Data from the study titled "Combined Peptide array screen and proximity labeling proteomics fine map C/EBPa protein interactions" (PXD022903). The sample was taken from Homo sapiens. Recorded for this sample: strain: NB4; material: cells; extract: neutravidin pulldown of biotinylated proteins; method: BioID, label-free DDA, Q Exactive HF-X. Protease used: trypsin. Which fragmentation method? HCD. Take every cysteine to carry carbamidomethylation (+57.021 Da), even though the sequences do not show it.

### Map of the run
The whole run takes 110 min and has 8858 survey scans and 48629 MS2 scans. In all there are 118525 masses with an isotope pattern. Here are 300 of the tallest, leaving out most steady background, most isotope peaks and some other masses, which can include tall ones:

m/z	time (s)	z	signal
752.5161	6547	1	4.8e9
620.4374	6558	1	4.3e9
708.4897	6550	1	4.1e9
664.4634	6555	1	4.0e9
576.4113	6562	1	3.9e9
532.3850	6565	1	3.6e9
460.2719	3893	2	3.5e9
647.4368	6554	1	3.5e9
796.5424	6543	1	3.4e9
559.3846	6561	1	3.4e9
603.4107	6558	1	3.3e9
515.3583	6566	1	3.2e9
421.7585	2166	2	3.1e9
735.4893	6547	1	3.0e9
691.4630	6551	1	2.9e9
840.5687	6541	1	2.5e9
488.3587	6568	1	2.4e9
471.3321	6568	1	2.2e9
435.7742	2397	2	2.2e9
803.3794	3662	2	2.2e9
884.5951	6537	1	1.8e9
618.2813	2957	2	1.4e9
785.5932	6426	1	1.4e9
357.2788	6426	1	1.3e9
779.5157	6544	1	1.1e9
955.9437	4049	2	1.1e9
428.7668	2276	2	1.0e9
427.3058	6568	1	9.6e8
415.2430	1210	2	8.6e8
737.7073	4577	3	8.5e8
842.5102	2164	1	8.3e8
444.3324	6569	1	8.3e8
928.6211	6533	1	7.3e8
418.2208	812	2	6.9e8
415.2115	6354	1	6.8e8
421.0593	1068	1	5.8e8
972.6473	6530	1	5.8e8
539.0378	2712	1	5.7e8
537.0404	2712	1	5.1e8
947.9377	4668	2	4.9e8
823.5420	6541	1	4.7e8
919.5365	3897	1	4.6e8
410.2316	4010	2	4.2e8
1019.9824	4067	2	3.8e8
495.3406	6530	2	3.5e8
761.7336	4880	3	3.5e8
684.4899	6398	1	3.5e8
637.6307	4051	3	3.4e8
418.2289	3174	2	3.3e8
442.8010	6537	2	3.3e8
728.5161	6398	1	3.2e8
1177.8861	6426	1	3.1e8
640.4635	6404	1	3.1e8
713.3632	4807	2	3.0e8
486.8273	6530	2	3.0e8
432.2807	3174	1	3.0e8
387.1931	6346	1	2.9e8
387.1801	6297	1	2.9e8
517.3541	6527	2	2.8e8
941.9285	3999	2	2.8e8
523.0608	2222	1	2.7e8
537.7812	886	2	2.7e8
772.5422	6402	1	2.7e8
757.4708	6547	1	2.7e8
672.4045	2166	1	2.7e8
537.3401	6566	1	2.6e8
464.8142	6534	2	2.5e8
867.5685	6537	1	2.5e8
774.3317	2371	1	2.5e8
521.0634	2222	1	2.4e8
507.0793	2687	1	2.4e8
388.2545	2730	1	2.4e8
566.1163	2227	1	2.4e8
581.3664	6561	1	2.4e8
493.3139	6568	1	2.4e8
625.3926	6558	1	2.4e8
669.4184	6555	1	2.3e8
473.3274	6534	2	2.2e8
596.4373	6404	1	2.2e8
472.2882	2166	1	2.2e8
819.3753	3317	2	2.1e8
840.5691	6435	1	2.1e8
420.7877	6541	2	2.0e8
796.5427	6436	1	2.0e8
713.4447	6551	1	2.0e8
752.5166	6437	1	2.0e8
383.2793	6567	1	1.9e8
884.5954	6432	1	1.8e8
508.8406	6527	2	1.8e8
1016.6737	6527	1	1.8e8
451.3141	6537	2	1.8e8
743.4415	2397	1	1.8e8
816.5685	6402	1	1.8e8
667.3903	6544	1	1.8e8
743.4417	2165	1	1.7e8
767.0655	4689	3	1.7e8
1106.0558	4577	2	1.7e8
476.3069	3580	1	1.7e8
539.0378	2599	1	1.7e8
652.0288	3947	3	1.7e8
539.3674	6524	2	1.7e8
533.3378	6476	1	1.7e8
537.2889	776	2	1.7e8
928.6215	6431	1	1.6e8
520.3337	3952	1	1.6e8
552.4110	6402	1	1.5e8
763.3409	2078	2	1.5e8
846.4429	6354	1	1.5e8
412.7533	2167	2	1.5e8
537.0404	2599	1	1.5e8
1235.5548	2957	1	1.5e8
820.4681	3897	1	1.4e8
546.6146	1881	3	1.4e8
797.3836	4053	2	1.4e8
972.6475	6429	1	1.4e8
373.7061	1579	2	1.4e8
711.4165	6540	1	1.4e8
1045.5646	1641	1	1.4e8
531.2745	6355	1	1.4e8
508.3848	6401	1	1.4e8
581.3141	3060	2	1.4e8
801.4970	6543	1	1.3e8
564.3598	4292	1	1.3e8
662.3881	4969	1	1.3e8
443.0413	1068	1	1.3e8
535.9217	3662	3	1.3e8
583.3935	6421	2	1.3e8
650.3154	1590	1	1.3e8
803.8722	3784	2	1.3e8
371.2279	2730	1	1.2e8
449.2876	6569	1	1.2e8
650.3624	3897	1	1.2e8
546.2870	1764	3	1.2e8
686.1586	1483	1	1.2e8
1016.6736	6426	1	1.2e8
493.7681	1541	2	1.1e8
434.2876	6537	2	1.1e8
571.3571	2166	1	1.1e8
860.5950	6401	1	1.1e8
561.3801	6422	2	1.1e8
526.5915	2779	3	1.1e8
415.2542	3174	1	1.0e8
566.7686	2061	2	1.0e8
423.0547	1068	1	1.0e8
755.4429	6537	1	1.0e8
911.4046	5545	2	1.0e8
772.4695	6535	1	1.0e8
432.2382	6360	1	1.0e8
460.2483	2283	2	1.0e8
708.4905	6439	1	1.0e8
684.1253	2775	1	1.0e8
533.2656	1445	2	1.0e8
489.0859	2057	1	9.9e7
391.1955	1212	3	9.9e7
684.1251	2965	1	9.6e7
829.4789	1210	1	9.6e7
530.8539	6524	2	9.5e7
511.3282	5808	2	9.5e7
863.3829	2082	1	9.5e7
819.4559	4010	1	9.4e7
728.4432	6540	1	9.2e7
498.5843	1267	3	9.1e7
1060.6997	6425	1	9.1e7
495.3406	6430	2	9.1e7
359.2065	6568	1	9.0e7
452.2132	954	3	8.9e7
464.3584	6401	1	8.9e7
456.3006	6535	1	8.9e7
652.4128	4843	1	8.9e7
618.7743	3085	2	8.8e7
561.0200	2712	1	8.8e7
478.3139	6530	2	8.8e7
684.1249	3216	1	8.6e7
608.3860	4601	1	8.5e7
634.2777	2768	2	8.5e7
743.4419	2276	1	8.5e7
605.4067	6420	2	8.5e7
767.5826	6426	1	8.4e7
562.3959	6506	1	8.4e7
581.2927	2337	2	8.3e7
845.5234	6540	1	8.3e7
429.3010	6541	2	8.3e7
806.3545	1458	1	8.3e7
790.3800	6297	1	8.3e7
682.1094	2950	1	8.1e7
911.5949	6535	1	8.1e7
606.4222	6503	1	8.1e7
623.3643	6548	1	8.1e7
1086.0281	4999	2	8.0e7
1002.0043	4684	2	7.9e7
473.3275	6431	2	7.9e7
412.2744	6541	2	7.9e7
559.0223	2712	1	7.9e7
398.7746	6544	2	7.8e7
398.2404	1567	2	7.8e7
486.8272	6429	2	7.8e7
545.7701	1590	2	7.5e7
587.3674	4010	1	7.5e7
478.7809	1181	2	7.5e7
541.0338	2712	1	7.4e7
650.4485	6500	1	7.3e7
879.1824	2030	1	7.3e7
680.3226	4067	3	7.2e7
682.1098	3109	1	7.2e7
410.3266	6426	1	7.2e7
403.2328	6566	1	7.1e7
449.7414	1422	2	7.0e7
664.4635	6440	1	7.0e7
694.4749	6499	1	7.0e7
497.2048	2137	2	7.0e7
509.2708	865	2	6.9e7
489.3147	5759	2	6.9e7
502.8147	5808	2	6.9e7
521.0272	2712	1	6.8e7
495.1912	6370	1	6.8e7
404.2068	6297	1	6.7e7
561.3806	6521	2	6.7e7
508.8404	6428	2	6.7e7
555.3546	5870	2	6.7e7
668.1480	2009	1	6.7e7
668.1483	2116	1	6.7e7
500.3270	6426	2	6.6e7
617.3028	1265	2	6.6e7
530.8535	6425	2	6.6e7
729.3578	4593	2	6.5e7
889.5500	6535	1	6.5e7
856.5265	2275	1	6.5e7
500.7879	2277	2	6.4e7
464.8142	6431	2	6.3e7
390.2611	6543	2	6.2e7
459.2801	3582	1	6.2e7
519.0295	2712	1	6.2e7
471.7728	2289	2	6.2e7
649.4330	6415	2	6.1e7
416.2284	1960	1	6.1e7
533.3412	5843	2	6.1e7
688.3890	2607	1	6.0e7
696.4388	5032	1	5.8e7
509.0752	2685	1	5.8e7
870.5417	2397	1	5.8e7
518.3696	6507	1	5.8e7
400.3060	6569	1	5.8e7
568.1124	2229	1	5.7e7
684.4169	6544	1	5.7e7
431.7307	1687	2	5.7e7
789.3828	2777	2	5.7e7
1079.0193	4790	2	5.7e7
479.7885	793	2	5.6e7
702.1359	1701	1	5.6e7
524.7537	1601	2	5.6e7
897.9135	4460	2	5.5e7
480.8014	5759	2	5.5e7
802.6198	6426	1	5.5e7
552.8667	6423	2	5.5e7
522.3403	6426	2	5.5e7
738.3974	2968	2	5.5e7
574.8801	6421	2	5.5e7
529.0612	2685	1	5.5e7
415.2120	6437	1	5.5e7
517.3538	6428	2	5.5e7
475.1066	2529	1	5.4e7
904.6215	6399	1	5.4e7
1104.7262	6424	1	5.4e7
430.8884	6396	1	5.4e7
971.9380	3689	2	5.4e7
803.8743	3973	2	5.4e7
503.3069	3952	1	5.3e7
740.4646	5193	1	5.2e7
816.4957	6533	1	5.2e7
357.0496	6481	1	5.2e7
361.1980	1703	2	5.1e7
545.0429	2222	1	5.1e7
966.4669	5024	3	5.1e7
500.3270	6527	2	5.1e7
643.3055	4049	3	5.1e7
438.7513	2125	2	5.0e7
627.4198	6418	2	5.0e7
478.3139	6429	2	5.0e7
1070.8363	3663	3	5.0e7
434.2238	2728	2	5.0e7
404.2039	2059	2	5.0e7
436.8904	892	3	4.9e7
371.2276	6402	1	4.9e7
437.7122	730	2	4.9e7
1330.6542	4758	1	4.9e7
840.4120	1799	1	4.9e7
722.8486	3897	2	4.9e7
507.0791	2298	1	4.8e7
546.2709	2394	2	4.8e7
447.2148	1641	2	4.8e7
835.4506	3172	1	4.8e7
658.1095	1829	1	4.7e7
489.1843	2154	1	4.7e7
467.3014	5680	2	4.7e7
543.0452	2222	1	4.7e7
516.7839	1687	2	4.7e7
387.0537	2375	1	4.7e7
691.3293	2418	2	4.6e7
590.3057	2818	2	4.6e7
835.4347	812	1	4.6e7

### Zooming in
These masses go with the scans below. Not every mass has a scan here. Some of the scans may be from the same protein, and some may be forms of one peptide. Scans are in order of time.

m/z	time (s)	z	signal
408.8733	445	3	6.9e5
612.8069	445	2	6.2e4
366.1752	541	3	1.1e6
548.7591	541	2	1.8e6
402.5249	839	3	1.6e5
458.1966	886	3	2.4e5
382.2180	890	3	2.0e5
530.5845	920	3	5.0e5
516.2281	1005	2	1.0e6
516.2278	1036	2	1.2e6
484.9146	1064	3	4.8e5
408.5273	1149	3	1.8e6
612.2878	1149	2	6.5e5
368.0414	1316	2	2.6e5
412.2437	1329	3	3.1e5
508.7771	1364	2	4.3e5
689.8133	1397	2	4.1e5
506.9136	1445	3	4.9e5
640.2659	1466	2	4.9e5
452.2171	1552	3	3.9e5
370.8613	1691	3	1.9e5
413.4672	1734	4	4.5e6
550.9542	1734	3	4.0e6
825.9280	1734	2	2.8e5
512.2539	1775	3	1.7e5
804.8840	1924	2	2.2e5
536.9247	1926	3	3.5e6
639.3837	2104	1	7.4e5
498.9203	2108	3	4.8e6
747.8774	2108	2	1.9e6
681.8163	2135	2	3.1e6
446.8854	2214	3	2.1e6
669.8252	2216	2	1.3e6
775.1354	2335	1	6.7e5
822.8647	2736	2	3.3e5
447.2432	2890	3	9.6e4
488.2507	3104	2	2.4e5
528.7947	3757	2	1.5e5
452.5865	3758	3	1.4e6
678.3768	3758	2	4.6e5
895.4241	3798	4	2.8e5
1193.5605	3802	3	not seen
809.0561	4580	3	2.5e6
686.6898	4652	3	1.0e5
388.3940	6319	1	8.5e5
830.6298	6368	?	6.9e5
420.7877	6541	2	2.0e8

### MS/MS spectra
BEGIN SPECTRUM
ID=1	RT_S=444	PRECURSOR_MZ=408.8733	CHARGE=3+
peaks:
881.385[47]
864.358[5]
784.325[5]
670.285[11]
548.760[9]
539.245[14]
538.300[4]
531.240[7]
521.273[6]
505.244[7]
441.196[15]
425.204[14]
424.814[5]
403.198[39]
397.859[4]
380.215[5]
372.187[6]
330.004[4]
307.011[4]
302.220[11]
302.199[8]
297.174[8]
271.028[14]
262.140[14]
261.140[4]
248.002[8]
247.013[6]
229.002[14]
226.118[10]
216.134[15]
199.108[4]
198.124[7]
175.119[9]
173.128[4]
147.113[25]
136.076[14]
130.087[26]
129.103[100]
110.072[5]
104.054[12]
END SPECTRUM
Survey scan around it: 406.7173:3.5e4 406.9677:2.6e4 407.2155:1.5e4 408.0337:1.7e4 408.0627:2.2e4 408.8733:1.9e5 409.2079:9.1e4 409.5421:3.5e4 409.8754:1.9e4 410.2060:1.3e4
Proposed sequence: KSKPNMNYDK
Probability: 99%
Other contenders: n/a
Marked peaks: 129.103 y1-H2O, 881.385 y7, 403.198 parent-NH3^3, 130.087 y1-NH3, 147.113 y1, 441.196 y7^2, 216.134 b2, 539.245 y4, 136.076 imm Y, 262.140 y2, 425.204 y3, 104.054 imm M, 670.285 y5, 548.760 y9^2, 531.240 b9-NH3^2, 505.244 y8^2, 198.124 b2-H2O, 864.358 y7-NH3, 784.325 y6, 199.108 b2-NH3, 538.300 b5-NH3

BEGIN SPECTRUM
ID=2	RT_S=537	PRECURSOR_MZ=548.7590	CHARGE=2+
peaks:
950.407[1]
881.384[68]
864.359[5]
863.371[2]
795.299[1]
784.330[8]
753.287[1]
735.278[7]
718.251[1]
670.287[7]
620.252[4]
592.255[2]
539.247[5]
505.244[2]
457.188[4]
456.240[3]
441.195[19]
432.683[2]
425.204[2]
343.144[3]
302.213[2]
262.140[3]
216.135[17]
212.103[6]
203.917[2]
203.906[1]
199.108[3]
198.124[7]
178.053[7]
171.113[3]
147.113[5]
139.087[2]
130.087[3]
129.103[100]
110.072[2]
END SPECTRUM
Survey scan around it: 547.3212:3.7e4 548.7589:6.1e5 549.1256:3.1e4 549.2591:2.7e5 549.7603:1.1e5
Compared with scan 1, the neutral mass is about 128.09 Da lighter. Shared peaks include scan 1's y2, y3, y4, y5, y6, y7, y7^2 and y8^2.
Proposed sequence: SKPNMNYDK
Probability: 99%
Other contenders: n/a
Marked peaks: 129.103 y1-H2O, 881.384 y7, 441.195 y7^2, 216.135 b2, 784.330 y6, 735.278 int PNMNYD, 670.287 y5, 198.124 b2-H2O, 212.103 int PN, 147.113 y1, 539.247 y4, 864.359 y7-NH3, 620.252 int PNMNY, 457.188 int PNMN, 199.108 b2-NH3, 343.144 int PNM, 130.087 y1-NH3, 262.140 y2, 505.244 y8^2, 425.204 y3, 863.371 y7-H2O, 432.683 y7-NH3^2, 950.407 b8

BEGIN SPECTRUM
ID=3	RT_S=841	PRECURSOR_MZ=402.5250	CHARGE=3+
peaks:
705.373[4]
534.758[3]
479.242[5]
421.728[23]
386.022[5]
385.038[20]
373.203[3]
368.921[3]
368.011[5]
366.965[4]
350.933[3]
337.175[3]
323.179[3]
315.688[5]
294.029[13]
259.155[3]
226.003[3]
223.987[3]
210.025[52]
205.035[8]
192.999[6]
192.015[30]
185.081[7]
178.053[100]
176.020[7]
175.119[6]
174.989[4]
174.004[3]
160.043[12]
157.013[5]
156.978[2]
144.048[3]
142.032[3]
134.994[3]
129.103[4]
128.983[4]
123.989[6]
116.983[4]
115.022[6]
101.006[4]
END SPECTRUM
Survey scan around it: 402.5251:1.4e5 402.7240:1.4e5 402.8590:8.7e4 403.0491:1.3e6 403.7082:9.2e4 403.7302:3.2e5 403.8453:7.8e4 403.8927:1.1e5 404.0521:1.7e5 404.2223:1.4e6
Proposed sequence: M[+15.9949]TDPDEVARR
Probability: 90%
Other contenders: n/a
Marked peaks: 421.728 y7^2, 175.119 y1, 315.688 y5^2, 479.242 y8^2, 373.203 y6^2

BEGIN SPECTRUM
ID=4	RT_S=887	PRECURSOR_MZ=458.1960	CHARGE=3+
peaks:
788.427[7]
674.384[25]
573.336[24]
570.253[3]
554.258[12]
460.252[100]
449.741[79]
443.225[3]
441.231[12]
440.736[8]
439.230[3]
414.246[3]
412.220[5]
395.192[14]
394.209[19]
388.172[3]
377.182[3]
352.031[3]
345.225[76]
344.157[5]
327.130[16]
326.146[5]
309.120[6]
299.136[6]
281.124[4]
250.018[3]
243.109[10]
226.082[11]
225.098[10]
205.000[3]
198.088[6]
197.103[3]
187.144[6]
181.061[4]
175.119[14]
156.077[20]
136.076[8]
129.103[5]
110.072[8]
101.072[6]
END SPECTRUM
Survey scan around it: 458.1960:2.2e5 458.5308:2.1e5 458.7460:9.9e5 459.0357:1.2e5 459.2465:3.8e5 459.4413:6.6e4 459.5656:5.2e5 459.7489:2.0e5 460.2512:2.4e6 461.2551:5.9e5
Proposed sequence: DDKHGSYEDAVH
Probability: 50%
Other contenders: something unlisted (confidence 50%)
Marked peaks: 156.077 y1, 110.072 imm H, 136.076 imm Y, 570.253 y5

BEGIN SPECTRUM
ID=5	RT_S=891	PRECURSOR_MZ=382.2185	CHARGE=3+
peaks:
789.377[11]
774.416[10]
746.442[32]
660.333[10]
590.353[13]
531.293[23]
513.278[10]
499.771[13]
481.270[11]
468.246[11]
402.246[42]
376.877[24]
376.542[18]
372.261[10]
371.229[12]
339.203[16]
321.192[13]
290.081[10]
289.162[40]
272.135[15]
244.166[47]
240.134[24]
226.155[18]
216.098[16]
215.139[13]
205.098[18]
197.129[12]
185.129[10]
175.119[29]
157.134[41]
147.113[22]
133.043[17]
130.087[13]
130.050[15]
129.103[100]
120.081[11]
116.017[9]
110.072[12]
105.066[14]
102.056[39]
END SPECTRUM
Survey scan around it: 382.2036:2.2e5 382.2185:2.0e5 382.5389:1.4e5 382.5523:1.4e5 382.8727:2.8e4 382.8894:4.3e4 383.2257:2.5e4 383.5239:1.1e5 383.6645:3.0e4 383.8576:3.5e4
Proposed sequence: KELCELKPK
Probability: 99%
Other contenders: n/a
Marked peaks: 129.103 y1-H2O, 244.166 y2, 102.056 imm E, 376.877 parent-NH3^3 13C, 240.134 b2-H2O, 147.113 y1, 226.155 y2-H2O, 376.542 parent-NH3^3, 133.043 imm C(cam), 499.771 b8^2, 130.087 y1-NH3, 371.229 b3, 372.261 y3, 774.416 y6
Likely also present: QKVEEELNR (3+), giving 175.119 y1, 289.162 y2, 402.246 y3, 531.293 y4, 660.333 y5, 789.377 y6

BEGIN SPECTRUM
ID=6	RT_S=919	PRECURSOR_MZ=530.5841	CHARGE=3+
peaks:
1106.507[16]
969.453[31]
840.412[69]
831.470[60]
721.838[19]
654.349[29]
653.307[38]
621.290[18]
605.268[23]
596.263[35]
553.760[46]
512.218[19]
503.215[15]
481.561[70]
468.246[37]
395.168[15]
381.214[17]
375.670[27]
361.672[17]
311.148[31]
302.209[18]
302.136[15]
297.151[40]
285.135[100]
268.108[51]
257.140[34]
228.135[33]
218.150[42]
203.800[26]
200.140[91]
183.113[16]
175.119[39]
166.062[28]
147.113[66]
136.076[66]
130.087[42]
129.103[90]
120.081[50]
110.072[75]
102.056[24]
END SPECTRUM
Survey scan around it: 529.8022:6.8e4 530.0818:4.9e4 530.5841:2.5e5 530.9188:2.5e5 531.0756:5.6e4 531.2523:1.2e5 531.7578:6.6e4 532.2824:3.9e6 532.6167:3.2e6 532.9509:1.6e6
Proposed sequence: FHAQHEGESVSYAK
Probability: 99%
Other contenders: n/a
Marked peaks: 285.135 b2, 200.140 y2-H2O, 129.103 y1-H2O, 110.072 imm H, 481.561 y13^3, 840.412 y8, 147.113 y1, 136.076 imm Y, 120.081 imm F, 553.760 y10^2, 218.150 y2, 130.087 y1-NH3, 653.307 y12^2, 468.246 y4, 596.263 b11-H2O^2, 257.140 a2, 969.453 y9, 311.148 b5^2, 654.349 y6, 375.670 b6^2, 102.056 imm E, 605.268 b11^2, 512.218 b9^2, 721.838 y13^2, 621.290 b5, 381.214 y3, 1106.507 y10, 503.215 b9-H2O^2, 395.168 int QHE

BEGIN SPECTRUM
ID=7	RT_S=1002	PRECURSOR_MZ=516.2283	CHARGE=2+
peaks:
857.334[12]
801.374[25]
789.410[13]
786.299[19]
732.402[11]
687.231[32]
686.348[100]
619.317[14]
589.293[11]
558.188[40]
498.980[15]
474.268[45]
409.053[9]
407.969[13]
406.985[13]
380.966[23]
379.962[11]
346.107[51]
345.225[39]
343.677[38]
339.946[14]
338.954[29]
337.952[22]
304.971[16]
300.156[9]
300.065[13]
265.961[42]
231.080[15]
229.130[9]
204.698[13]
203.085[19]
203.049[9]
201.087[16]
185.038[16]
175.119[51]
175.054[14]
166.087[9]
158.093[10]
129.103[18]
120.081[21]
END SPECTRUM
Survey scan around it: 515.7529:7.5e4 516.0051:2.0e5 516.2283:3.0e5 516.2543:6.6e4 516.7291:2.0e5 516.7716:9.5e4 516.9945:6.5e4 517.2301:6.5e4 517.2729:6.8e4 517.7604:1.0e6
Proposed sequence: M[+15.9949]T[-18.0106]DPDEVAR
Probability: 90%
Other contenders: n/a
Marked peaks: 686.348 y6, 175.119 y1, 346.107 b3, 474.268 y4, 558.188 b5, 345.225 y3, 343.677 y6^2, 687.231 b6, 801.374 y7, 786.299 b7, 203.085 a2, 231.080 b2, 857.334 b8, 589.293 y5, 158.093 y1-NH3, 300.156 int EVA, 229.130 y2-NH3

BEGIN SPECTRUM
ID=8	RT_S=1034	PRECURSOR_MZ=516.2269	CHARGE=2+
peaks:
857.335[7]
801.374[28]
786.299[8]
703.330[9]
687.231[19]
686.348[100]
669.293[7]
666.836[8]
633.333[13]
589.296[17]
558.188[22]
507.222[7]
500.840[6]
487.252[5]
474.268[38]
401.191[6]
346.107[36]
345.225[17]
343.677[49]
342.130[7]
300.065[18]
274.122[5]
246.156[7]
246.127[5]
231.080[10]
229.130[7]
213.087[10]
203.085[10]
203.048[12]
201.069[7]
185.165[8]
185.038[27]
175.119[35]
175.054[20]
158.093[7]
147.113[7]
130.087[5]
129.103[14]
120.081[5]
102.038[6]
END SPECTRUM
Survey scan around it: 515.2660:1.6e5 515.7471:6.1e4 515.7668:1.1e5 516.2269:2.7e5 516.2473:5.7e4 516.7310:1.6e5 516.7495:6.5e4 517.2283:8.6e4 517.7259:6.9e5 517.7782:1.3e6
The same precursor as scan 7. The peaks in common include scan 7's b8, y1, y3, y4, y5, y6, y6^2 and y7.
Proposed sequence: M[+15.9949]T[-18.0106]DPDEVAR
Probability: 90%
Other contenders: n/a
Marked peaks: 686.348 y6, 343.677 y6^2, 474.268 y4, 346.107 b3, 175.119 y1, 801.374 y7, 558.188 b5, 687.231 b6, 589.296 y5, 345.225 y3, 213.087 int DP, 231.080 b2, 203.085 a2, 786.299 b7, 342.130 int PDE, 229.130 y2-NH3, 857.335 b8, 507.222 parent-H2O^2, 246.156 y2, 158.093 y1-NH3, 401.191 y7^2

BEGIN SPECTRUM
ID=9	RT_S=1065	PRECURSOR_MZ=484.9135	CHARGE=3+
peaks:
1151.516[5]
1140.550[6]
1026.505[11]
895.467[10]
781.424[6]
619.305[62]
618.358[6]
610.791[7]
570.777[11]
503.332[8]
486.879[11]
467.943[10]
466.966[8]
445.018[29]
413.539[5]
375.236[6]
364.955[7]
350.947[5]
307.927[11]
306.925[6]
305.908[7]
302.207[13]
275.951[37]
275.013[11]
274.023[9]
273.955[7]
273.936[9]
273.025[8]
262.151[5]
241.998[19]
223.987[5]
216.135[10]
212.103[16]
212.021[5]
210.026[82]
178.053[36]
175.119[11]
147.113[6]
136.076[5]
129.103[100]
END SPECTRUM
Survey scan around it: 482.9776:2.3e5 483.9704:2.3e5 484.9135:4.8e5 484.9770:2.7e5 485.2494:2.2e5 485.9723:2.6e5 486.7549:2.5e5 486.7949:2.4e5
Relative to scan 2, this peptide measures about 356.22 Da heavier. Shared peaks include scan 2's b2. Shifted by that mass: that scan's y1 to 503.332 (y4 here), y2 to 618.358 (y5 here), y3 to 781.424 (y6 here), y4 to 895.467 (y7 here), y5 to 1026.505 (y8 here).
Proposed sequence: SKPNMNYDKLSR
Probability: 99%
Other contenders: n/a
Marked peaks: 619.305 y10^2, 175.119 y1, 570.777 y9^2, 1026.505 y8, 216.135 b2, 895.467 y7, 503.332 y4, 610.791 y10-NH3^2, 618.358 y5, 375.236 y3, 781.424 y6, 1140.550 y9, 136.076 imm Y, 262.151 y2

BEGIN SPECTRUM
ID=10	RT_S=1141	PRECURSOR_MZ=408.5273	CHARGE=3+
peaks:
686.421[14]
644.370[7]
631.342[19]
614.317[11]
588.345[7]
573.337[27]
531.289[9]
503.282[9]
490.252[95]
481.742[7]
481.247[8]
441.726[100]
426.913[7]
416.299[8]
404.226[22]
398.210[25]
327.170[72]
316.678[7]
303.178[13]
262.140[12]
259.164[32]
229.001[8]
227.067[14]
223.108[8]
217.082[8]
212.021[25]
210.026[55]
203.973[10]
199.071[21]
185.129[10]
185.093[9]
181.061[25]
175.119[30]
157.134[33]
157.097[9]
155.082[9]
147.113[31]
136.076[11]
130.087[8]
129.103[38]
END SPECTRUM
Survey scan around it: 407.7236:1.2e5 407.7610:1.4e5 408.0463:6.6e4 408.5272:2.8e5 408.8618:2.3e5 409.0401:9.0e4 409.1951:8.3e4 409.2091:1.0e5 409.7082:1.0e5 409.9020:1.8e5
Proposed sequence: EDPSYDSVRR
Probability: 99%
Other contenders: n/a
Marked peaks: 441.726 y7^2, 490.252 y8^2, 327.170 y8^3, 259.164 y4^2, 175.119 y1, 398.210 y6^2, 227.067 b2-H2O, 136.076 imm Y, 481.247 y8-H2O^2, 217.082 a2, 481.742 y8-NH3^2, 316.678 y5^2

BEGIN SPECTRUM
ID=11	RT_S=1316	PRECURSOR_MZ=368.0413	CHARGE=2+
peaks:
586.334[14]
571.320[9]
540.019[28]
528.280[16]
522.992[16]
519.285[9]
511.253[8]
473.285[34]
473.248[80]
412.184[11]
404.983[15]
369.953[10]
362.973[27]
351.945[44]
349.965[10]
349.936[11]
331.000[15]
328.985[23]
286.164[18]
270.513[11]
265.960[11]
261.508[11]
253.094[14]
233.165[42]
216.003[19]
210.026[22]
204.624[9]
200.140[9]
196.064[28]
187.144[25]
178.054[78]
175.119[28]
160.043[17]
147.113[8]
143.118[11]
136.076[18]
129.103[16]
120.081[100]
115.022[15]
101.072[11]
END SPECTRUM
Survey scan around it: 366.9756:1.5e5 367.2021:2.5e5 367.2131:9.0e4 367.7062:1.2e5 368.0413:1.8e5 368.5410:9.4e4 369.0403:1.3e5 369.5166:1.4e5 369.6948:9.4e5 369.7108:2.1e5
Proposed sequence: not identified

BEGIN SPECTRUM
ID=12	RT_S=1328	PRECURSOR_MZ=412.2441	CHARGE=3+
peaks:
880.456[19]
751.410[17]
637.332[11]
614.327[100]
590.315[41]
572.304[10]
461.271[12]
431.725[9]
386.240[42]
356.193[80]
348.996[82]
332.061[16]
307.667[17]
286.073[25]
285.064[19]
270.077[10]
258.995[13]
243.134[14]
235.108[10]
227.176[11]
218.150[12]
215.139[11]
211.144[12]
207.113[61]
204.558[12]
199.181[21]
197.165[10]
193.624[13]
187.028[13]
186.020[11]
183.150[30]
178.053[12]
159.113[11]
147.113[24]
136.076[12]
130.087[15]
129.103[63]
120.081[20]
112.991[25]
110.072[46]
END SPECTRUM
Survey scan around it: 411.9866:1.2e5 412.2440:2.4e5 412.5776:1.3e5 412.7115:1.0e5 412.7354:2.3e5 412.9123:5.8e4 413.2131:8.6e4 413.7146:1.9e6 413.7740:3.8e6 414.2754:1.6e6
Proposed sequence: KLLEVEHPAAK
Probability: 99%
Other contenders: n/a
Marked peaks: 129.103 y1-H2O, 110.072 imm H, 386.240 y4, 147.113 y1, 880.456 y8, 751.410 y7, 130.087 y1-NH3, 193.624 y4^2, 218.150 y2, 431.725 y8-H2O^2

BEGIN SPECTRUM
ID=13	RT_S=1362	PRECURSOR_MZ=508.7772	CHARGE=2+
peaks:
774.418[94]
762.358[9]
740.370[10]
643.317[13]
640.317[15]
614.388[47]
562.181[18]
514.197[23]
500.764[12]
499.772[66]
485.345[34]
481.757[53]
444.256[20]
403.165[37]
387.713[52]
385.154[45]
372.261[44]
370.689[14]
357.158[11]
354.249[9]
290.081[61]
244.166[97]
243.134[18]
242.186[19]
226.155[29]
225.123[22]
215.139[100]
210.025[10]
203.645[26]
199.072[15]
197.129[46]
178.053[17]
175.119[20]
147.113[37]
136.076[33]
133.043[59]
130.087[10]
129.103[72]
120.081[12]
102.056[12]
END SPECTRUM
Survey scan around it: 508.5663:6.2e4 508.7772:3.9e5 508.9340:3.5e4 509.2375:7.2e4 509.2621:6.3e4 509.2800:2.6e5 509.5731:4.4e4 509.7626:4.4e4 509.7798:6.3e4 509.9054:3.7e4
Compared with scan 5, the neutral mass is about 128.09 Da lighter. Shared peaks include scan 5's y1, y2, y3 and y6. Moved by the same mass: scan 5's b3 to 243.134 (b2 here).
Proposed sequence: ELCELKPK
Probability: 99%
Other contenders: n/a
Marked peaks: 215.139 a2, 244.166 y2, 774.418 y6, 129.103 y1-H2O, 499.772 parent-H2O^2, 290.081 int CE, 133.043 imm C(cam), 387.713 y6^2, 614.388 y5, 385.154 b3-H2O, 372.261 y3, 403.165 b3, 147.113 y1, 485.345 y4, 226.155 y2-H2O, 514.197 b4-H2O, 225.123 b2-H2O, 444.256 y7^2, 242.186 int LK, 243.134 b2, 102.056 a1, 130.087 y1-NH3, 354.249 y3-H2O

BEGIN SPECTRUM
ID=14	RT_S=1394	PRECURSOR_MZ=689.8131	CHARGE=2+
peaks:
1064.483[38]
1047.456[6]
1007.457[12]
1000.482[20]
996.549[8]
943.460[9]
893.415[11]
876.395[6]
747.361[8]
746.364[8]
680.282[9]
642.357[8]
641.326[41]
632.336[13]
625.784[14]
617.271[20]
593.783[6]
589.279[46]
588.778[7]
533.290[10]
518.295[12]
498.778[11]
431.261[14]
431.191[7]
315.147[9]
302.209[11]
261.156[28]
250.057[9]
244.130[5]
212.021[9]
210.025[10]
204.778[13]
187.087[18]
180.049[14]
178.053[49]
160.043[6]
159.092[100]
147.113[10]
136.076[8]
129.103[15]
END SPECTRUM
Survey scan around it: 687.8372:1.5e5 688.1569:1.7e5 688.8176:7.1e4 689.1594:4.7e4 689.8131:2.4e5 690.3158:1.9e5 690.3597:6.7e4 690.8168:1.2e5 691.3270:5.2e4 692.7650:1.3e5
Proposed sequence: GAWGNNM[+15.9949]NSGLNK
Probability: 99%
Other contenders: n/a
Marked peaks: 159.092 imm W, 1064.483 y10, 261.156 y2, 1000.482 y10-CH4SO, 617.271 y11-NH3^2, 129.103 y1-H2O, 625.784 y11^2, 431.261 y4, 632.336 y6, 1007.457 y9, 518.295 y5, 893.415 y8, 147.113 y1, 315.147 b3, 943.460 y9-CH4SO, 1047.456 y10-NH3, 876.395 y8-NH3, 593.783 y11-CH4SO^2, 244.130 y2-NH3

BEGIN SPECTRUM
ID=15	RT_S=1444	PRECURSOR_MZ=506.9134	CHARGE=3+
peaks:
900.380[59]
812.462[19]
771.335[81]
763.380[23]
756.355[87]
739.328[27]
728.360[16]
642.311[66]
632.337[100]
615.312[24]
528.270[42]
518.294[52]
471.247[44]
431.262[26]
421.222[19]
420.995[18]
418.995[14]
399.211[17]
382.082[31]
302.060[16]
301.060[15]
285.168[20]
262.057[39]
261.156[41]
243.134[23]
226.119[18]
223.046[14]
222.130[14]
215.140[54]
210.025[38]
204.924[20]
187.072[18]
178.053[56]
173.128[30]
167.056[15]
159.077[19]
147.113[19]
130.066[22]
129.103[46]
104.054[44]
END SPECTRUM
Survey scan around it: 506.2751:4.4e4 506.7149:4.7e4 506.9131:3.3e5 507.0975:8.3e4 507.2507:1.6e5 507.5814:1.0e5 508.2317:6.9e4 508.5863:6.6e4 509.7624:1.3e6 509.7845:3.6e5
Against scan 14, the neutral mass is about 140.11 Da heavier. Recurring here: that scan's y1, y2, y4, y5 and y6.
Proposed sequence: RGAWGNNMNSGLNK
Probability: 99%
Other contenders: n/a
Marked peaks: 632.337 y6, 756.355 b7, 642.311 b6, 518.294 y5, 129.103 y1-H2O, 104.054 imm M, 471.247 b4, 528.270 b5, 261.156 y2, 739.328 b7-NH3, 431.262 y4, 615.312 y6-NH3, 763.380 y7, 285.168 b3, 147.113 y1, 728.360 a7

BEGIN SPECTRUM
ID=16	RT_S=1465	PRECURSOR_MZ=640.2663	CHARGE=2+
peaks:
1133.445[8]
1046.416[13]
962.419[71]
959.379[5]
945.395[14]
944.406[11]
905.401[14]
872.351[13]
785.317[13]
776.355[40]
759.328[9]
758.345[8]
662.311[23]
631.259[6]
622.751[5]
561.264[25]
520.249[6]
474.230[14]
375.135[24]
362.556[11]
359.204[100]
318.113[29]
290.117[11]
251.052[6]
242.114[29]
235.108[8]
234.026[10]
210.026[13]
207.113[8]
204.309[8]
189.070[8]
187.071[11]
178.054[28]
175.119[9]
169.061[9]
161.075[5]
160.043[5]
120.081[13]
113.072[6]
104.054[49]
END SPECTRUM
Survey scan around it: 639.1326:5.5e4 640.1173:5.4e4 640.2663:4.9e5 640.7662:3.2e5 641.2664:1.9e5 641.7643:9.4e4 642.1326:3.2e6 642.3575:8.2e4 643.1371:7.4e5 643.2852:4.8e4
Proposed sequence: [+42.0106]-SGMGENTSDPSR
Probability: 99%
Other contenders: n/a
Marked peaks: 359.204 y3, 962.419 y9, 104.054 imm M, 776.355 y7, 318.113 b3, 561.264 y5, 375.135 b4, 662.311 y6, 474.230 y4, 905.401 y8, 945.395 y9-NH3, 290.117 a3, 944.406 y9-H2O, 187.071 b2, 759.328 y7-NH3, 175.119 y1, 169.061 b2-H2O, 1133.445 y11-NH3, 189.070 int GM, 758.345 y7-H2O, 631.259 parent-H2O^2, 161.075 int GM-CO

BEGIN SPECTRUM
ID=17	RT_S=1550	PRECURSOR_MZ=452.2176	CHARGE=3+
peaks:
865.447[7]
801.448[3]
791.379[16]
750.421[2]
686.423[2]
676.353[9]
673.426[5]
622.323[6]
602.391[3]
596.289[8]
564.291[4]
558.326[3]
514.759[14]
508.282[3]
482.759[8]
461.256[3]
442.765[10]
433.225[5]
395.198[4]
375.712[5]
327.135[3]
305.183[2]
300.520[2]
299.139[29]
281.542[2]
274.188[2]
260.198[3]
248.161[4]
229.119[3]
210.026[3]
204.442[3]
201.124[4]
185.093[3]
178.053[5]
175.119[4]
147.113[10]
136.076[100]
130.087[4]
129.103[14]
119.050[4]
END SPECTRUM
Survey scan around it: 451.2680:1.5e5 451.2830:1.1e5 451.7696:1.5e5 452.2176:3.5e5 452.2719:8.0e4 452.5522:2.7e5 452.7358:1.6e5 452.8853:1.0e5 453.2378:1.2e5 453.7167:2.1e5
Proposed sequence: YYYDKNIM[+15.9949]TK
Probability: 99%
Other contenders: n/a
Marked peaks: 136.076 imm Y, 299.139 a2, 129.103 y1-H2O, 514.759 y8^2, 147.113 y1, 482.759 y8-CH4SO^2, 596.289 y9^2, 865.447 y7, 622.323 y5, 433.225 y7^2, 375.712 y6^2, 564.291 y9-CH4SO^2, 130.087 y1-NH3, 395.198 y3, 248.161 y2, 327.135 b2, 558.326 y5-CH4SO, 801.448 y7-CH4SO, 508.282 y4, 750.421 y6, 686.423 y6-CH4SO

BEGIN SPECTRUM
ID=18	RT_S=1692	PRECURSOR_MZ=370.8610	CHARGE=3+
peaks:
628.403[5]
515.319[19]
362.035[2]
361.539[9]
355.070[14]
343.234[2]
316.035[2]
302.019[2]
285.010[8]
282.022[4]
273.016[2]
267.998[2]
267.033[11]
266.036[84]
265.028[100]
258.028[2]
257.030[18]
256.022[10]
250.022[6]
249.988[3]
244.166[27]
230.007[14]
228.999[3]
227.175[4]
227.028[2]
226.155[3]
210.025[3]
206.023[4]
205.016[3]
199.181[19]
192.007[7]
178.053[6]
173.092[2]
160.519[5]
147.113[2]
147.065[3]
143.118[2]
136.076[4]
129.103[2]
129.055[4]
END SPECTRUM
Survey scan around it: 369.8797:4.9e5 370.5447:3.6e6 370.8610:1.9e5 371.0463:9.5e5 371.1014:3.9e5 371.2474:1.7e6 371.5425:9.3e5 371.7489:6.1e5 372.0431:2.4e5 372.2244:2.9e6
Proposed sequence: YLLDKDDTK
Probability: 50%
Other contenders: something unlisted (confidence 50%)
Marked peaks: 136.076 imm Y, 129.103 y1-H2O, 173.092 y3-H2O^2, 147.113 y1

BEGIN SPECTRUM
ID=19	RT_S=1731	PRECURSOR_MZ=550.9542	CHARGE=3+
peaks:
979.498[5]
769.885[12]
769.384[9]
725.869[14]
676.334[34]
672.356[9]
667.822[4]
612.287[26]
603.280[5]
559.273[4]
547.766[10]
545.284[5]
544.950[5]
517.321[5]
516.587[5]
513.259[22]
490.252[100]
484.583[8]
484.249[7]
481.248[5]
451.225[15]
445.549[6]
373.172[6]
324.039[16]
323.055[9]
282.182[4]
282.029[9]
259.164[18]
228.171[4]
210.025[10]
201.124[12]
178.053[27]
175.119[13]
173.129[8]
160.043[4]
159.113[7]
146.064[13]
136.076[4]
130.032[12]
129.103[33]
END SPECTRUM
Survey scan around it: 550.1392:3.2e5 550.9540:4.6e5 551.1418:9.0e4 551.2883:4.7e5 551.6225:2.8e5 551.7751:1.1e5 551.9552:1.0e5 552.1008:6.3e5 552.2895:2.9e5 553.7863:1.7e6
Against scan 10, this peptide measures about 427.28 Da heavier. Recurring here: that scan's y1, y4^2 and y8^2.
Proposed sequence: LSVKEDPSYDSVRR
Probability: 99%
Other contenders: n/a
Marked peaks: 490.252 y8^2, 676.334 y11^2, 612.287 y10^2, 513.259 y13^3, 259.164 y4^2, 451.225 y11^3, 725.869 y12^2, 175.119 y1, 769.885 y13^2 13C, 201.124 b2, 547.766 y9^2, 769.384 y13^2, 672.356 b6, 484.583 y12^3 13C, 173.129 a2, 484.249 y12^3, 373.172 int KED, 545.284 parent-H2O^3 13C, 603.280 y10-H2O^2, 979.498 y8, 481.248 y8-H2O^2, 517.321 y4, 544.950 parent-H2O^3, 228.171 int VK, 282.182 b3-H2O, 136.076 imm Y, 667.822 y11-NH3^2

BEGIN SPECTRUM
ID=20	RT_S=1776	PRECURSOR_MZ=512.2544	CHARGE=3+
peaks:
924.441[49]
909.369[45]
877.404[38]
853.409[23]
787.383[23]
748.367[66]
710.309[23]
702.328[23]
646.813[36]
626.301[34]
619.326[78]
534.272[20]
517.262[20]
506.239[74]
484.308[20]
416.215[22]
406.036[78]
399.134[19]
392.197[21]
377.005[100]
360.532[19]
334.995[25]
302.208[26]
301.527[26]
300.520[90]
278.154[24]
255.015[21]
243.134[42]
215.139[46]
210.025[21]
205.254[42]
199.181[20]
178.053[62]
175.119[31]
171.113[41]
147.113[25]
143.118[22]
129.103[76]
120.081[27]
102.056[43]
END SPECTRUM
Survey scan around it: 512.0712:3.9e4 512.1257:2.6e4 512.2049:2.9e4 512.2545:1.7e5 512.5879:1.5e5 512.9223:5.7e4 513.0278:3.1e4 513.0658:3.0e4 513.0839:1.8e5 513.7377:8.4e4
Proposed sequence: IEKDTAEEINNMK
Probability: 99%
Other contenders: n/a
Marked peaks: 619.326 y5, 129.103 y1-H2O, 506.239 y4, 748.367 y6, 215.139 a2, 102.056 imm E, 243.134 b2, 877.404 y7, 646.813 y11^2, 147.113 y1, 278.154 y2, 702.328 y12-H2O^2, 787.383 b7, 416.215 int KDTA, 392.197 y3

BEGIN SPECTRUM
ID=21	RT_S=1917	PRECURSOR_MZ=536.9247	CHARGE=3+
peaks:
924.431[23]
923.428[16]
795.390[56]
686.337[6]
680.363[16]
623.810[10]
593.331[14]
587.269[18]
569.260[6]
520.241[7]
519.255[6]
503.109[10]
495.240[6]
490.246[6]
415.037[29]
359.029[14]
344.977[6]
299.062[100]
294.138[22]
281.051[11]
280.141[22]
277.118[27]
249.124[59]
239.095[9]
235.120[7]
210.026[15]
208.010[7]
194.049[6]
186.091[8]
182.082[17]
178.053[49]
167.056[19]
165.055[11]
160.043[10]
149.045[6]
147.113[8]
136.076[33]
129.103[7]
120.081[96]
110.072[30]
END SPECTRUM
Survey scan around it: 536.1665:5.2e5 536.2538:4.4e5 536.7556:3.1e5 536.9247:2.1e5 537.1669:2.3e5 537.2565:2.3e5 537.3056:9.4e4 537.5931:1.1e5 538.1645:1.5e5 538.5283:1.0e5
Proposed sequence: HPNTHVPSHLGSYY
Probability: 90%
Other contenders: n/a
Marked peaks: 136.076 imm Y, 110.072 imm H, 294.138 b5^2, 587.269 b5, 182.082 y1, 923.428 y8, 623.810 b12-H2O^2, 235.120 b2, 569.260 b5-H2O, 686.337 b6, 495.240 b9-H2O^2
Likely also present: FEDSPSYVK (2+), giving 147.113 y1, 277.118 b2, 593.331 y5, 680.363 y6, 795.390 y7, 924.431 y8

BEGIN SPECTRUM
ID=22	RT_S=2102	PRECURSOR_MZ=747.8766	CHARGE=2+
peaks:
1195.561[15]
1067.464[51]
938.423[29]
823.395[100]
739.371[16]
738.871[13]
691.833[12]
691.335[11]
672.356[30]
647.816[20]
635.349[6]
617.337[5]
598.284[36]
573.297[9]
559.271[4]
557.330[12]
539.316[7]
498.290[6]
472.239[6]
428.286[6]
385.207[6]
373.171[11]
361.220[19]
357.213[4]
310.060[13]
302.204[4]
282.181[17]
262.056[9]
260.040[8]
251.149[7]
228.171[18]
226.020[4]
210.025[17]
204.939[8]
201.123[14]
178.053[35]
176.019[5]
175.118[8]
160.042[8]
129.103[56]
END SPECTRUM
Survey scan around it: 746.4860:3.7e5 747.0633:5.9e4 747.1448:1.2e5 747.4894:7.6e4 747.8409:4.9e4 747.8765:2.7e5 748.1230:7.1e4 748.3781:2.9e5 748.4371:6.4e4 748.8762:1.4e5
Against scan 19, this peptide measures about 156.10 Da lighter. The peaks in common include that scan's b2, b6 and y1. Moved by the same mass, divided by the ion's charge: that scan's y4 to 361.220 (y3 here), y8 to 823.395 (y7 here), y11^2 to 598.284 (y10^2 here), y12^2 to 647.816 (y11^2 here), y13^2 to 691.335 (y12^2 here).
Proposed sequence: LSVKEDPSYDSVR
Probability: 99%
Other contenders: n/a
Marked peaks: 823.395 y7, 1067.464 y9, 598.284 y10^2, 672.356 b6, 938.423 y8, 647.816 y11^2, 361.220 y3, 228.171 int VK, 282.181 b3-H2O, 739.371 parent-H2O^2 13C, 1195.561 y10, 201.123 b2, 738.871 parent-H2O^2, 557.330 b5, 691.833 y12^2 13C, 691.335 y12^2, 373.171 int KED, 175.118 y1, 539.316 b5-H2O, 385.207 b7^2, 472.239 int VKED, 428.286 b4, 357.213 int VKE

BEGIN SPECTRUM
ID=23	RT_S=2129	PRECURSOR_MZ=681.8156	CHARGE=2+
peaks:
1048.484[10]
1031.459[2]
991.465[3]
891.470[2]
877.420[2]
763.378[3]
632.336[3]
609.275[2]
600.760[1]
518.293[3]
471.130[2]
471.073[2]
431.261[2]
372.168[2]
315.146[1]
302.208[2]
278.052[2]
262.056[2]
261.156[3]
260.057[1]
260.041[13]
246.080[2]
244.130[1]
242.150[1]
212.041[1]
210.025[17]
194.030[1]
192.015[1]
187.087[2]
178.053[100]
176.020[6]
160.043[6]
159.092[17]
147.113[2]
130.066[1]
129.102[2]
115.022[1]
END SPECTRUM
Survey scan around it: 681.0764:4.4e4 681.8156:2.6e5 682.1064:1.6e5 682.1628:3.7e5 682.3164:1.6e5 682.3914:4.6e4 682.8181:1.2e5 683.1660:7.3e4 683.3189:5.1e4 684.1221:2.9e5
Against scan 14, this peptide measures about 15.99 Da lighter. Shared peaks include scan 14's b3, y1, y2, y4, y5 and y6. Shifted by that mass: scan 14's y8 to 877.420, y9 to 991.465, y10 to 1048.484.
Proposed sequence: GAWGNNMNSGLNK
Probability: 99%
Other contenders: n/a
Marked peaks: 159.092 imm W, 1048.484 y10, 632.336 y6, 763.378 y7, 991.465 y9, 261.156 y2, 518.293 y5, 877.420 y8, 129.102 y1-H2O, 431.261 y4, 372.168 b4, 609.275 y11-NH3^2, 1031.459 y10-NH3, 147.113 y1, 315.146 b3, 244.130 y2-NH3

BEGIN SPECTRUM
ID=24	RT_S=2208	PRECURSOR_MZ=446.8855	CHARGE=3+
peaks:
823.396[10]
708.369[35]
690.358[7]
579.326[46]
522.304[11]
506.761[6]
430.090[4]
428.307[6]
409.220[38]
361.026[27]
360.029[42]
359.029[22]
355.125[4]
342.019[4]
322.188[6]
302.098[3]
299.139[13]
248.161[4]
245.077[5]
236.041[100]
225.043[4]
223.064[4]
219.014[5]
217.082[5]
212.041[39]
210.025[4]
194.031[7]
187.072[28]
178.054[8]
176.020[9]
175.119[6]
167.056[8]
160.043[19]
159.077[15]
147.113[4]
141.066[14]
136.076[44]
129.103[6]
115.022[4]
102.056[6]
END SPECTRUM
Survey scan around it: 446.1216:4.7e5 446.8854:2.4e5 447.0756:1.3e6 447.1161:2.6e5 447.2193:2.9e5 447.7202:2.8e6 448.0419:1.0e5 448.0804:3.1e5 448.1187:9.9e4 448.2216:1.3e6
Relative to scan 17, the neutral mass is about 16.00 Da lighter. Recurring here: that scan's y1 and y2. Moved by the same mass, divided by the ion's charge: scan 17's y8^2 to 506.761.
Proposed sequence: YYYDKNIMTK
Probability: 90%
Other contenders: n/a
Marked peaks: 136.076 imm Y, 299.139 a2, 506.761 y8^2, 129.103 y1-H2O, 147.113 y1, 248.161 y2
Likely also present: ADEGISFR (2+), giving 175.119 y1, 187.072 b2, 322.188 y2, 409.220 y3, 522.304 y4, 579.326 y5, 708.369 y6, 823.396 y7

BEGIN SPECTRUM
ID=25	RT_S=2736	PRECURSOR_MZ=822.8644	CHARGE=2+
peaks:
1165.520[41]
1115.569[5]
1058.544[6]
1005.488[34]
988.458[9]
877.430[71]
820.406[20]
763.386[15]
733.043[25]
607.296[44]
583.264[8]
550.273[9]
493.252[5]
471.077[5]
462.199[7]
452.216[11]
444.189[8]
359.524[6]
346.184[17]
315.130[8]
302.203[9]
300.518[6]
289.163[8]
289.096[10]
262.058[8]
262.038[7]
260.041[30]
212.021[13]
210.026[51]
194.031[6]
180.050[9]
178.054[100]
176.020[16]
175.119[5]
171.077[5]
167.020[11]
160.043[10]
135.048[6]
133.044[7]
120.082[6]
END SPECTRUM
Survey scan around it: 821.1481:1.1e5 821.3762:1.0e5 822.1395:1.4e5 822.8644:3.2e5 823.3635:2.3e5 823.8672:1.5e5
Proposed sequence: STSGFCQGGGVGGFGGGR
Probability: 99%
Other contenders: n/a
Marked peaks: 877.430 y11, 607.296 y7, 1165.520 y13, 1005.488 y12, 820.406 y10, 346.184 y4, 763.386 y9, 289.096 int CQ, 550.273 y6, 988.458 y12-NH3, 583.264 y13^2, 315.130 b4-H2O, 289.163 y3, 462.199 b5-H2O, 133.044 imm C(cam), 120.082 imm F, 171.077 b2-H2O, 493.252 y5, 175.119 y1

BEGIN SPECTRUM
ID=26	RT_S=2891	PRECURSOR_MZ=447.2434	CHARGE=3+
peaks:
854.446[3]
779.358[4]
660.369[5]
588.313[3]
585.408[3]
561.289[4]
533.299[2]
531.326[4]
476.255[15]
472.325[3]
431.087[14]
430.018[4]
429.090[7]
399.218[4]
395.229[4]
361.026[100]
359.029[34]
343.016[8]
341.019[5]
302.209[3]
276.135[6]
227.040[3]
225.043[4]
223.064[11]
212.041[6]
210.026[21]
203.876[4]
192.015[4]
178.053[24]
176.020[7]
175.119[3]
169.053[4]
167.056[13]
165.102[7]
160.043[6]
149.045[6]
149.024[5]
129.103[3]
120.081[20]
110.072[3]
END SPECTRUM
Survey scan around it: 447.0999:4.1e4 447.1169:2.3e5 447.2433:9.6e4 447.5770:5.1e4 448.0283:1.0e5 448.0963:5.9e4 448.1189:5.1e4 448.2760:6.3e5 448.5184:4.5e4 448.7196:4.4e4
Proposed sequence: FQLPGHEAATLR
Probability: 99%
Other contenders: n/a
Marked peaks: 120.081 imm F, 476.255 y9^2, 276.135 b2, 660.369 y6, 531.326 y5, 399.218 y7^2, 175.119 y1, 854.446 y8, 110.072 imm H, 588.313 y11-NH3^2

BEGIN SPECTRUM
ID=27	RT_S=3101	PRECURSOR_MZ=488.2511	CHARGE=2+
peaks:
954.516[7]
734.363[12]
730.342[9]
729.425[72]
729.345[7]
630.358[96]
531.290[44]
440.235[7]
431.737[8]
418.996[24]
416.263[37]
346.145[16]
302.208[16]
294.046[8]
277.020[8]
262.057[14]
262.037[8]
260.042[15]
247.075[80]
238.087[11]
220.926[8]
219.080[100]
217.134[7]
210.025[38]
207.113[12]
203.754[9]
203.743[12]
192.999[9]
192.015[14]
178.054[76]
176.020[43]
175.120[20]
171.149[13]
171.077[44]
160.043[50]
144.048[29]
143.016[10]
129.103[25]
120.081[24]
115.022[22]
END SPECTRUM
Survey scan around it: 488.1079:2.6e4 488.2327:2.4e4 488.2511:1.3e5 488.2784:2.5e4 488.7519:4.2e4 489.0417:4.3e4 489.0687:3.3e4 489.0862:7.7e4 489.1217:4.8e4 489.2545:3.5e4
Proposed sequence: DMVVDIQR
Probability: 99%
Other contenders: n/a
Marked peaks: 219.080 a2, 630.358 y5, 247.075 b2, 729.425 y6, 531.290 y4, 416.263 y3, 175.120 y1, 346.145 b3

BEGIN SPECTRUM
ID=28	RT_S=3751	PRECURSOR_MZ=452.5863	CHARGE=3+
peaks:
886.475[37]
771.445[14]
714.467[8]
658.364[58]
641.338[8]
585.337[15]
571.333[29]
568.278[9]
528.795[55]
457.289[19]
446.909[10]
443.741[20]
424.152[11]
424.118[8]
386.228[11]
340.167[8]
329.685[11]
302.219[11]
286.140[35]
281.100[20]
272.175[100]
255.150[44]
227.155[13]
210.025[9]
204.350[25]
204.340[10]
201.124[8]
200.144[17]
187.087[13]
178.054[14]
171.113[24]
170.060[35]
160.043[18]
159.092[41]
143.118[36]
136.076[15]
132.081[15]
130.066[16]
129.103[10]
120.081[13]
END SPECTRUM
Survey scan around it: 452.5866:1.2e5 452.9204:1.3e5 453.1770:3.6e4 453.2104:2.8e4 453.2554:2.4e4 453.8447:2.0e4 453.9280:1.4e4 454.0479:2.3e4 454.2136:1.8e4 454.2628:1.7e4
Proposed sequence: WIGLDLSNGKPR
Probability: 99%
Other contenders: n/a
Marked peaks: 272.175 y2, 658.364 y6, 528.795 y10^2, 159.092 imm W, 886.475 y8, 143.118 int IG-CO, 286.140 int GLD, 571.333 y5, 171.113 int IG, 443.741 y8^2, 457.289 y4, 585.337 y11^2, 771.445 y7, 329.685 y6^2, 386.228 y7^2, 446.909 parent-NH3^3, 201.124 int LS, 641.338 y6-NH3

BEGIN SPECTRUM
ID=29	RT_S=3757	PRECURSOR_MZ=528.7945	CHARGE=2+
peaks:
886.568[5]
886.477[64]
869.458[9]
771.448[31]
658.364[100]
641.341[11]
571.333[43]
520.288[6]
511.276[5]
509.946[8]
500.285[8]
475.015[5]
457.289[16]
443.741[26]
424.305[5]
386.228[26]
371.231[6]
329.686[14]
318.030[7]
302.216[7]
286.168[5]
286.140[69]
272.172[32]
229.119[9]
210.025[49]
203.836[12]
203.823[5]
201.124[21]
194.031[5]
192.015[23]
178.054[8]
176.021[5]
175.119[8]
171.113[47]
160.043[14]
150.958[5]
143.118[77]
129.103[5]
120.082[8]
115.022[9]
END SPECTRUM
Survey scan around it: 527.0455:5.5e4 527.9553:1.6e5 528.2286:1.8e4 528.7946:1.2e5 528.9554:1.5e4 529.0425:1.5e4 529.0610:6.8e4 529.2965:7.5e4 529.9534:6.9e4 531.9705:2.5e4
Against scan 28, the neutral mass is about 299.16 Da lighter. The two peak together, so the shorter may have broken off the longer in the ion source. Recurring here: scan 28's y4, y5, y6, y6^2, y7, y7^2, y8 and y8^2.
Proposed sequence: GLDLSNGKPR
Probability: 99%
Other contenders: n/a
Marked peaks: 658.364 y6, 143.118 a2, 286.140 b3, 886.477 y8, 171.113 b2, 571.333 y5, 272.172 y2, 771.448 y7, 386.228 y7^2, 443.741 y8^2, 201.124 int LS, 457.289 y4, 329.686 y6^2, 641.341 y6-NH3, 229.119 int LD, 175.119 y1, 500.285 y9^2, 286.168 y5^2

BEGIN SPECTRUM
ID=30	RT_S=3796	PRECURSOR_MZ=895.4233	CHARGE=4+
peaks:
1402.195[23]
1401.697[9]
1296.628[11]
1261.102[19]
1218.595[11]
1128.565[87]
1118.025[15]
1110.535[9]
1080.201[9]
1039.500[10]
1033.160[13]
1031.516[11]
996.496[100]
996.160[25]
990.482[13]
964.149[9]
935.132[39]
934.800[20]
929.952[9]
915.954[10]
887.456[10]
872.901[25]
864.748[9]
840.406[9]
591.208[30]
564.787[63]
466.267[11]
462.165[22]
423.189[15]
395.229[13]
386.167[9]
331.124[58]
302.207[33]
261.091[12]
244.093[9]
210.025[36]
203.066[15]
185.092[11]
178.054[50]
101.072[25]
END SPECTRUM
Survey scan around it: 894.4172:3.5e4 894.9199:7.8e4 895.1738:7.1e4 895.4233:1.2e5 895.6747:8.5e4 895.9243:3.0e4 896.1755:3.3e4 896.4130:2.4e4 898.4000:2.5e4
Proposed sequence: SDQMEPSPLASSLSDTNKDSTGSLPGSGSTHGTSLK via the M+2 peak
Probability: 85%
Other contenders: something unlisted (confidence 15%)
Marked peaks: 996.496 y31^3 13C, 1128.565 y12, 564.787 y12^2, 331.124 b3, 935.132 y29^3 13C, 591.208 b5, 101.072 imm Q, 996.160 y31^3, 1402.195 y29^2 13C, 462.165 b4, 934.800 y29^3, 1261.102 y26^2, 203.066 b2, 395.229 int PSPL, 261.091 int ME, 1296.628 y27^2, 1031.516 y11, 466.267 int PSPLA, 185.092 int PS, 887.456 y9, 386.167 int PGSGS, 1401.697 y29^2, 1110.535 y12-H2O, 864.748 y27^3, 244.093 int DQ

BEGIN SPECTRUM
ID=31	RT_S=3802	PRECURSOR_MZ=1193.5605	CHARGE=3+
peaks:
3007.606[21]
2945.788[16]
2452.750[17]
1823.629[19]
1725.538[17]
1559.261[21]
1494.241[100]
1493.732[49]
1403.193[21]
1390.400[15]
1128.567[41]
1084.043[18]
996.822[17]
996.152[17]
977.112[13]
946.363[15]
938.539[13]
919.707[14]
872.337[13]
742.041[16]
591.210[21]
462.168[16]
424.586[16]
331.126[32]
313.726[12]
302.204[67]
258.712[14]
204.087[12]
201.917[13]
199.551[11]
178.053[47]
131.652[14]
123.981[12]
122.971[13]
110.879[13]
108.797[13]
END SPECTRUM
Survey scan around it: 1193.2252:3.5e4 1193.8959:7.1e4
Proposed sequence: SDQMEPSPLASSLSDTNKDSTGSLPGSGSTHGTSLK via the M+2 peak
Probability: 55%
Other contenders: something unlisted (confidence 45%)
Marked peaks: 1494.241 y31^2 13C, 1493.732 y31^2, 1128.567 y12, 331.126 b3, 591.210 b5, 462.168 b4, 872.337 b8

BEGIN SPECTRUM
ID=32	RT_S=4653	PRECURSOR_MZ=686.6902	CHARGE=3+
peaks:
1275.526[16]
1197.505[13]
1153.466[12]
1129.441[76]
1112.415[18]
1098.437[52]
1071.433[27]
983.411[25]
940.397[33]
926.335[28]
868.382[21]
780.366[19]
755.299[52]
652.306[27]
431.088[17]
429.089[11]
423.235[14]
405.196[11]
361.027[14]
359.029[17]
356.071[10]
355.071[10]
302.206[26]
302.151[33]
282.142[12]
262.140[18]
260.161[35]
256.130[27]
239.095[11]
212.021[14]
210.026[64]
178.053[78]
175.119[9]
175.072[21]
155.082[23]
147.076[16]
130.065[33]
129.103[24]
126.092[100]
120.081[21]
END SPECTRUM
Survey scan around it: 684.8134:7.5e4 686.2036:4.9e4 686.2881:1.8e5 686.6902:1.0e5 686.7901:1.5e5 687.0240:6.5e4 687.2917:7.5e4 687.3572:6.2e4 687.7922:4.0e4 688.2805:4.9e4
Proposed sequence: no reliable match

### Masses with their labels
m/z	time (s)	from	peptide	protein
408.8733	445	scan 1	KSKPNMNYDK	FLI1 (or a close relative)
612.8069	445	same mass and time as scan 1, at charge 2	KSKPNMNYDK	FLI1 (or a close relative)
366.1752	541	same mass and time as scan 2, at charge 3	SKPNMNYDK	FLI1 (or a close relative)
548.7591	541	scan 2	SKPNMNYDK	FLI1 (or a close relative)
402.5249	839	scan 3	M[+15.9949]TDPDEVARR	FLI1 (or a close relative)
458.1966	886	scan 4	DDKHGSYEDAVH (uncertain)	TCP1, if the peptide is right
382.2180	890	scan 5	KELCELKPK	CHORDC1
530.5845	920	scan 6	FHAQHEGESVSYAK	NCOA2
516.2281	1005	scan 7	M[+15.9949]T[-18.0106]DPDEVAR	FLI1 (or a close relative)
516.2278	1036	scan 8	M[+15.9949]T[-18.0106]DPDEVAR	FLI1 (or a close relative)
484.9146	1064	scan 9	SKPNMNYDKLSR	FLI1 (or a close relative)
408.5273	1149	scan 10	EDPSYDSVRR	FLI1
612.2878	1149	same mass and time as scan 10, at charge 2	EDPSYDSVRR	FLI1
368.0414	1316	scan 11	not assigned	-
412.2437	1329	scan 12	KLLEVEHPAAK	TCP1
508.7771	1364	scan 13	ELCELKPK	CHORDC1
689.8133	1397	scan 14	GAWGNNM[+15.9949]NSGLNK	FLI1
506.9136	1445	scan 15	RGAWGNNMNSGLNK	FLI1
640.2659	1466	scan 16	[+42.0106]-SGMGENTSDPSR	NCOA2
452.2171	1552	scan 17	YYYDKNIM[+15.9949]TK	FLI1 (or a close relative)
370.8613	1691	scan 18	YLLDKDDTK (uncertain)	NCOA2, if the peptide is right
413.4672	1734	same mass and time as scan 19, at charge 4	LSVKEDPSYDSVRR	FLI1
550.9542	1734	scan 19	LSVKEDPSYDSVRR	FLI1
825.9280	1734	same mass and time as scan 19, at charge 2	LSVKEDPSYDSVRR	FLI1
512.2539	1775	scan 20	IEKDTAEEINNMK	BRAP
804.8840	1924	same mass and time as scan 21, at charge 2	HPNTHVPSHLGSYY	FLI1
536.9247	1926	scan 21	HPNTHVPSHLGSYY	FLI1
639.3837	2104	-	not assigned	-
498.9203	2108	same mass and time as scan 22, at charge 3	LSVKEDPSYDSVR	FLI1
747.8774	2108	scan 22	LSVKEDPSYDSVR	FLI1
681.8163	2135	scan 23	GAWGNNMNSGLNK	FLI1
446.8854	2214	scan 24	YYYDKNIMTK	FLI1 (or a close relative)
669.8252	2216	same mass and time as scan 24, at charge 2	YYYDKNIMTK	FLI1 (or a close relative)
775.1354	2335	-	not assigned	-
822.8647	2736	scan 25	STSGFCQGGGVGGFGGGR	KRT77 (or a close relative), a contaminant
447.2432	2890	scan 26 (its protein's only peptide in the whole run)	FQLPGHEAATLR	ZBTB12 (rests on one peptide)
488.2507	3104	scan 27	DMVVDIQR	NUDC
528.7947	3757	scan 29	GLDLSNGKPR	TCP1
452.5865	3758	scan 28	WIGLDLSNGKPR	TCP1
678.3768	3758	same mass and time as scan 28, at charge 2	WIGLDLSNGKPR	TCP1
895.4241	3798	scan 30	SDQMEPSPLASSLSDTNKDSTGSLPGSGSTHGTSLK via the M+2 peak	NCOA2
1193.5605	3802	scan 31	SDQMEPSPLASSLSDTNKDSTGSLPGSGSTHGTSLK via the M+2 peak (uncertain)	NCOA2, if the peptide is right
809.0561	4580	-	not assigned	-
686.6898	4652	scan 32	not assigned	-
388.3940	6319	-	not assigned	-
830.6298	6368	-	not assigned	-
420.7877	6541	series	likely a PEG-type polymer or detergent, one of a series with steps of C2H4O	-

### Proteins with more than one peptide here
- Scans 1, 2, 3, 7, 8, 9, 10, 14, 15, 17, 19, 21, 22, 23 and 24: 12 peptides of Friend leukemia integration 1 transcription factor (FLI1, Q01543). These scans cover residues 214-240, 311-320, 325-337, 341-350 and 439-452 of its 452 residues. 6 of the peptides could also come from a close relative.
- Scans 5 and 13: 2 peptides of Cysteine and histidine-rich domain-containing protein 1 (CHORDC1, Q9UHD1). These scans cover residues 83-91 of its 332 residues.
- Scans 6, 16 and 30: 3 peptides of Nuclear receptor coactivator 2 (NCOA2, Q15596). These scans cover residues 2-13, 307-320 and 649-684 of its 1464 residues. Scans 18 and 31 may belong here too.
- Scans 12, 28 and 29: 3 peptides of T-complex protein 1 subunit alpha (TCP1, P17987). These scans cover residues 63-73 and 485-496 of its 556 residues. Scan 4 may belong here too.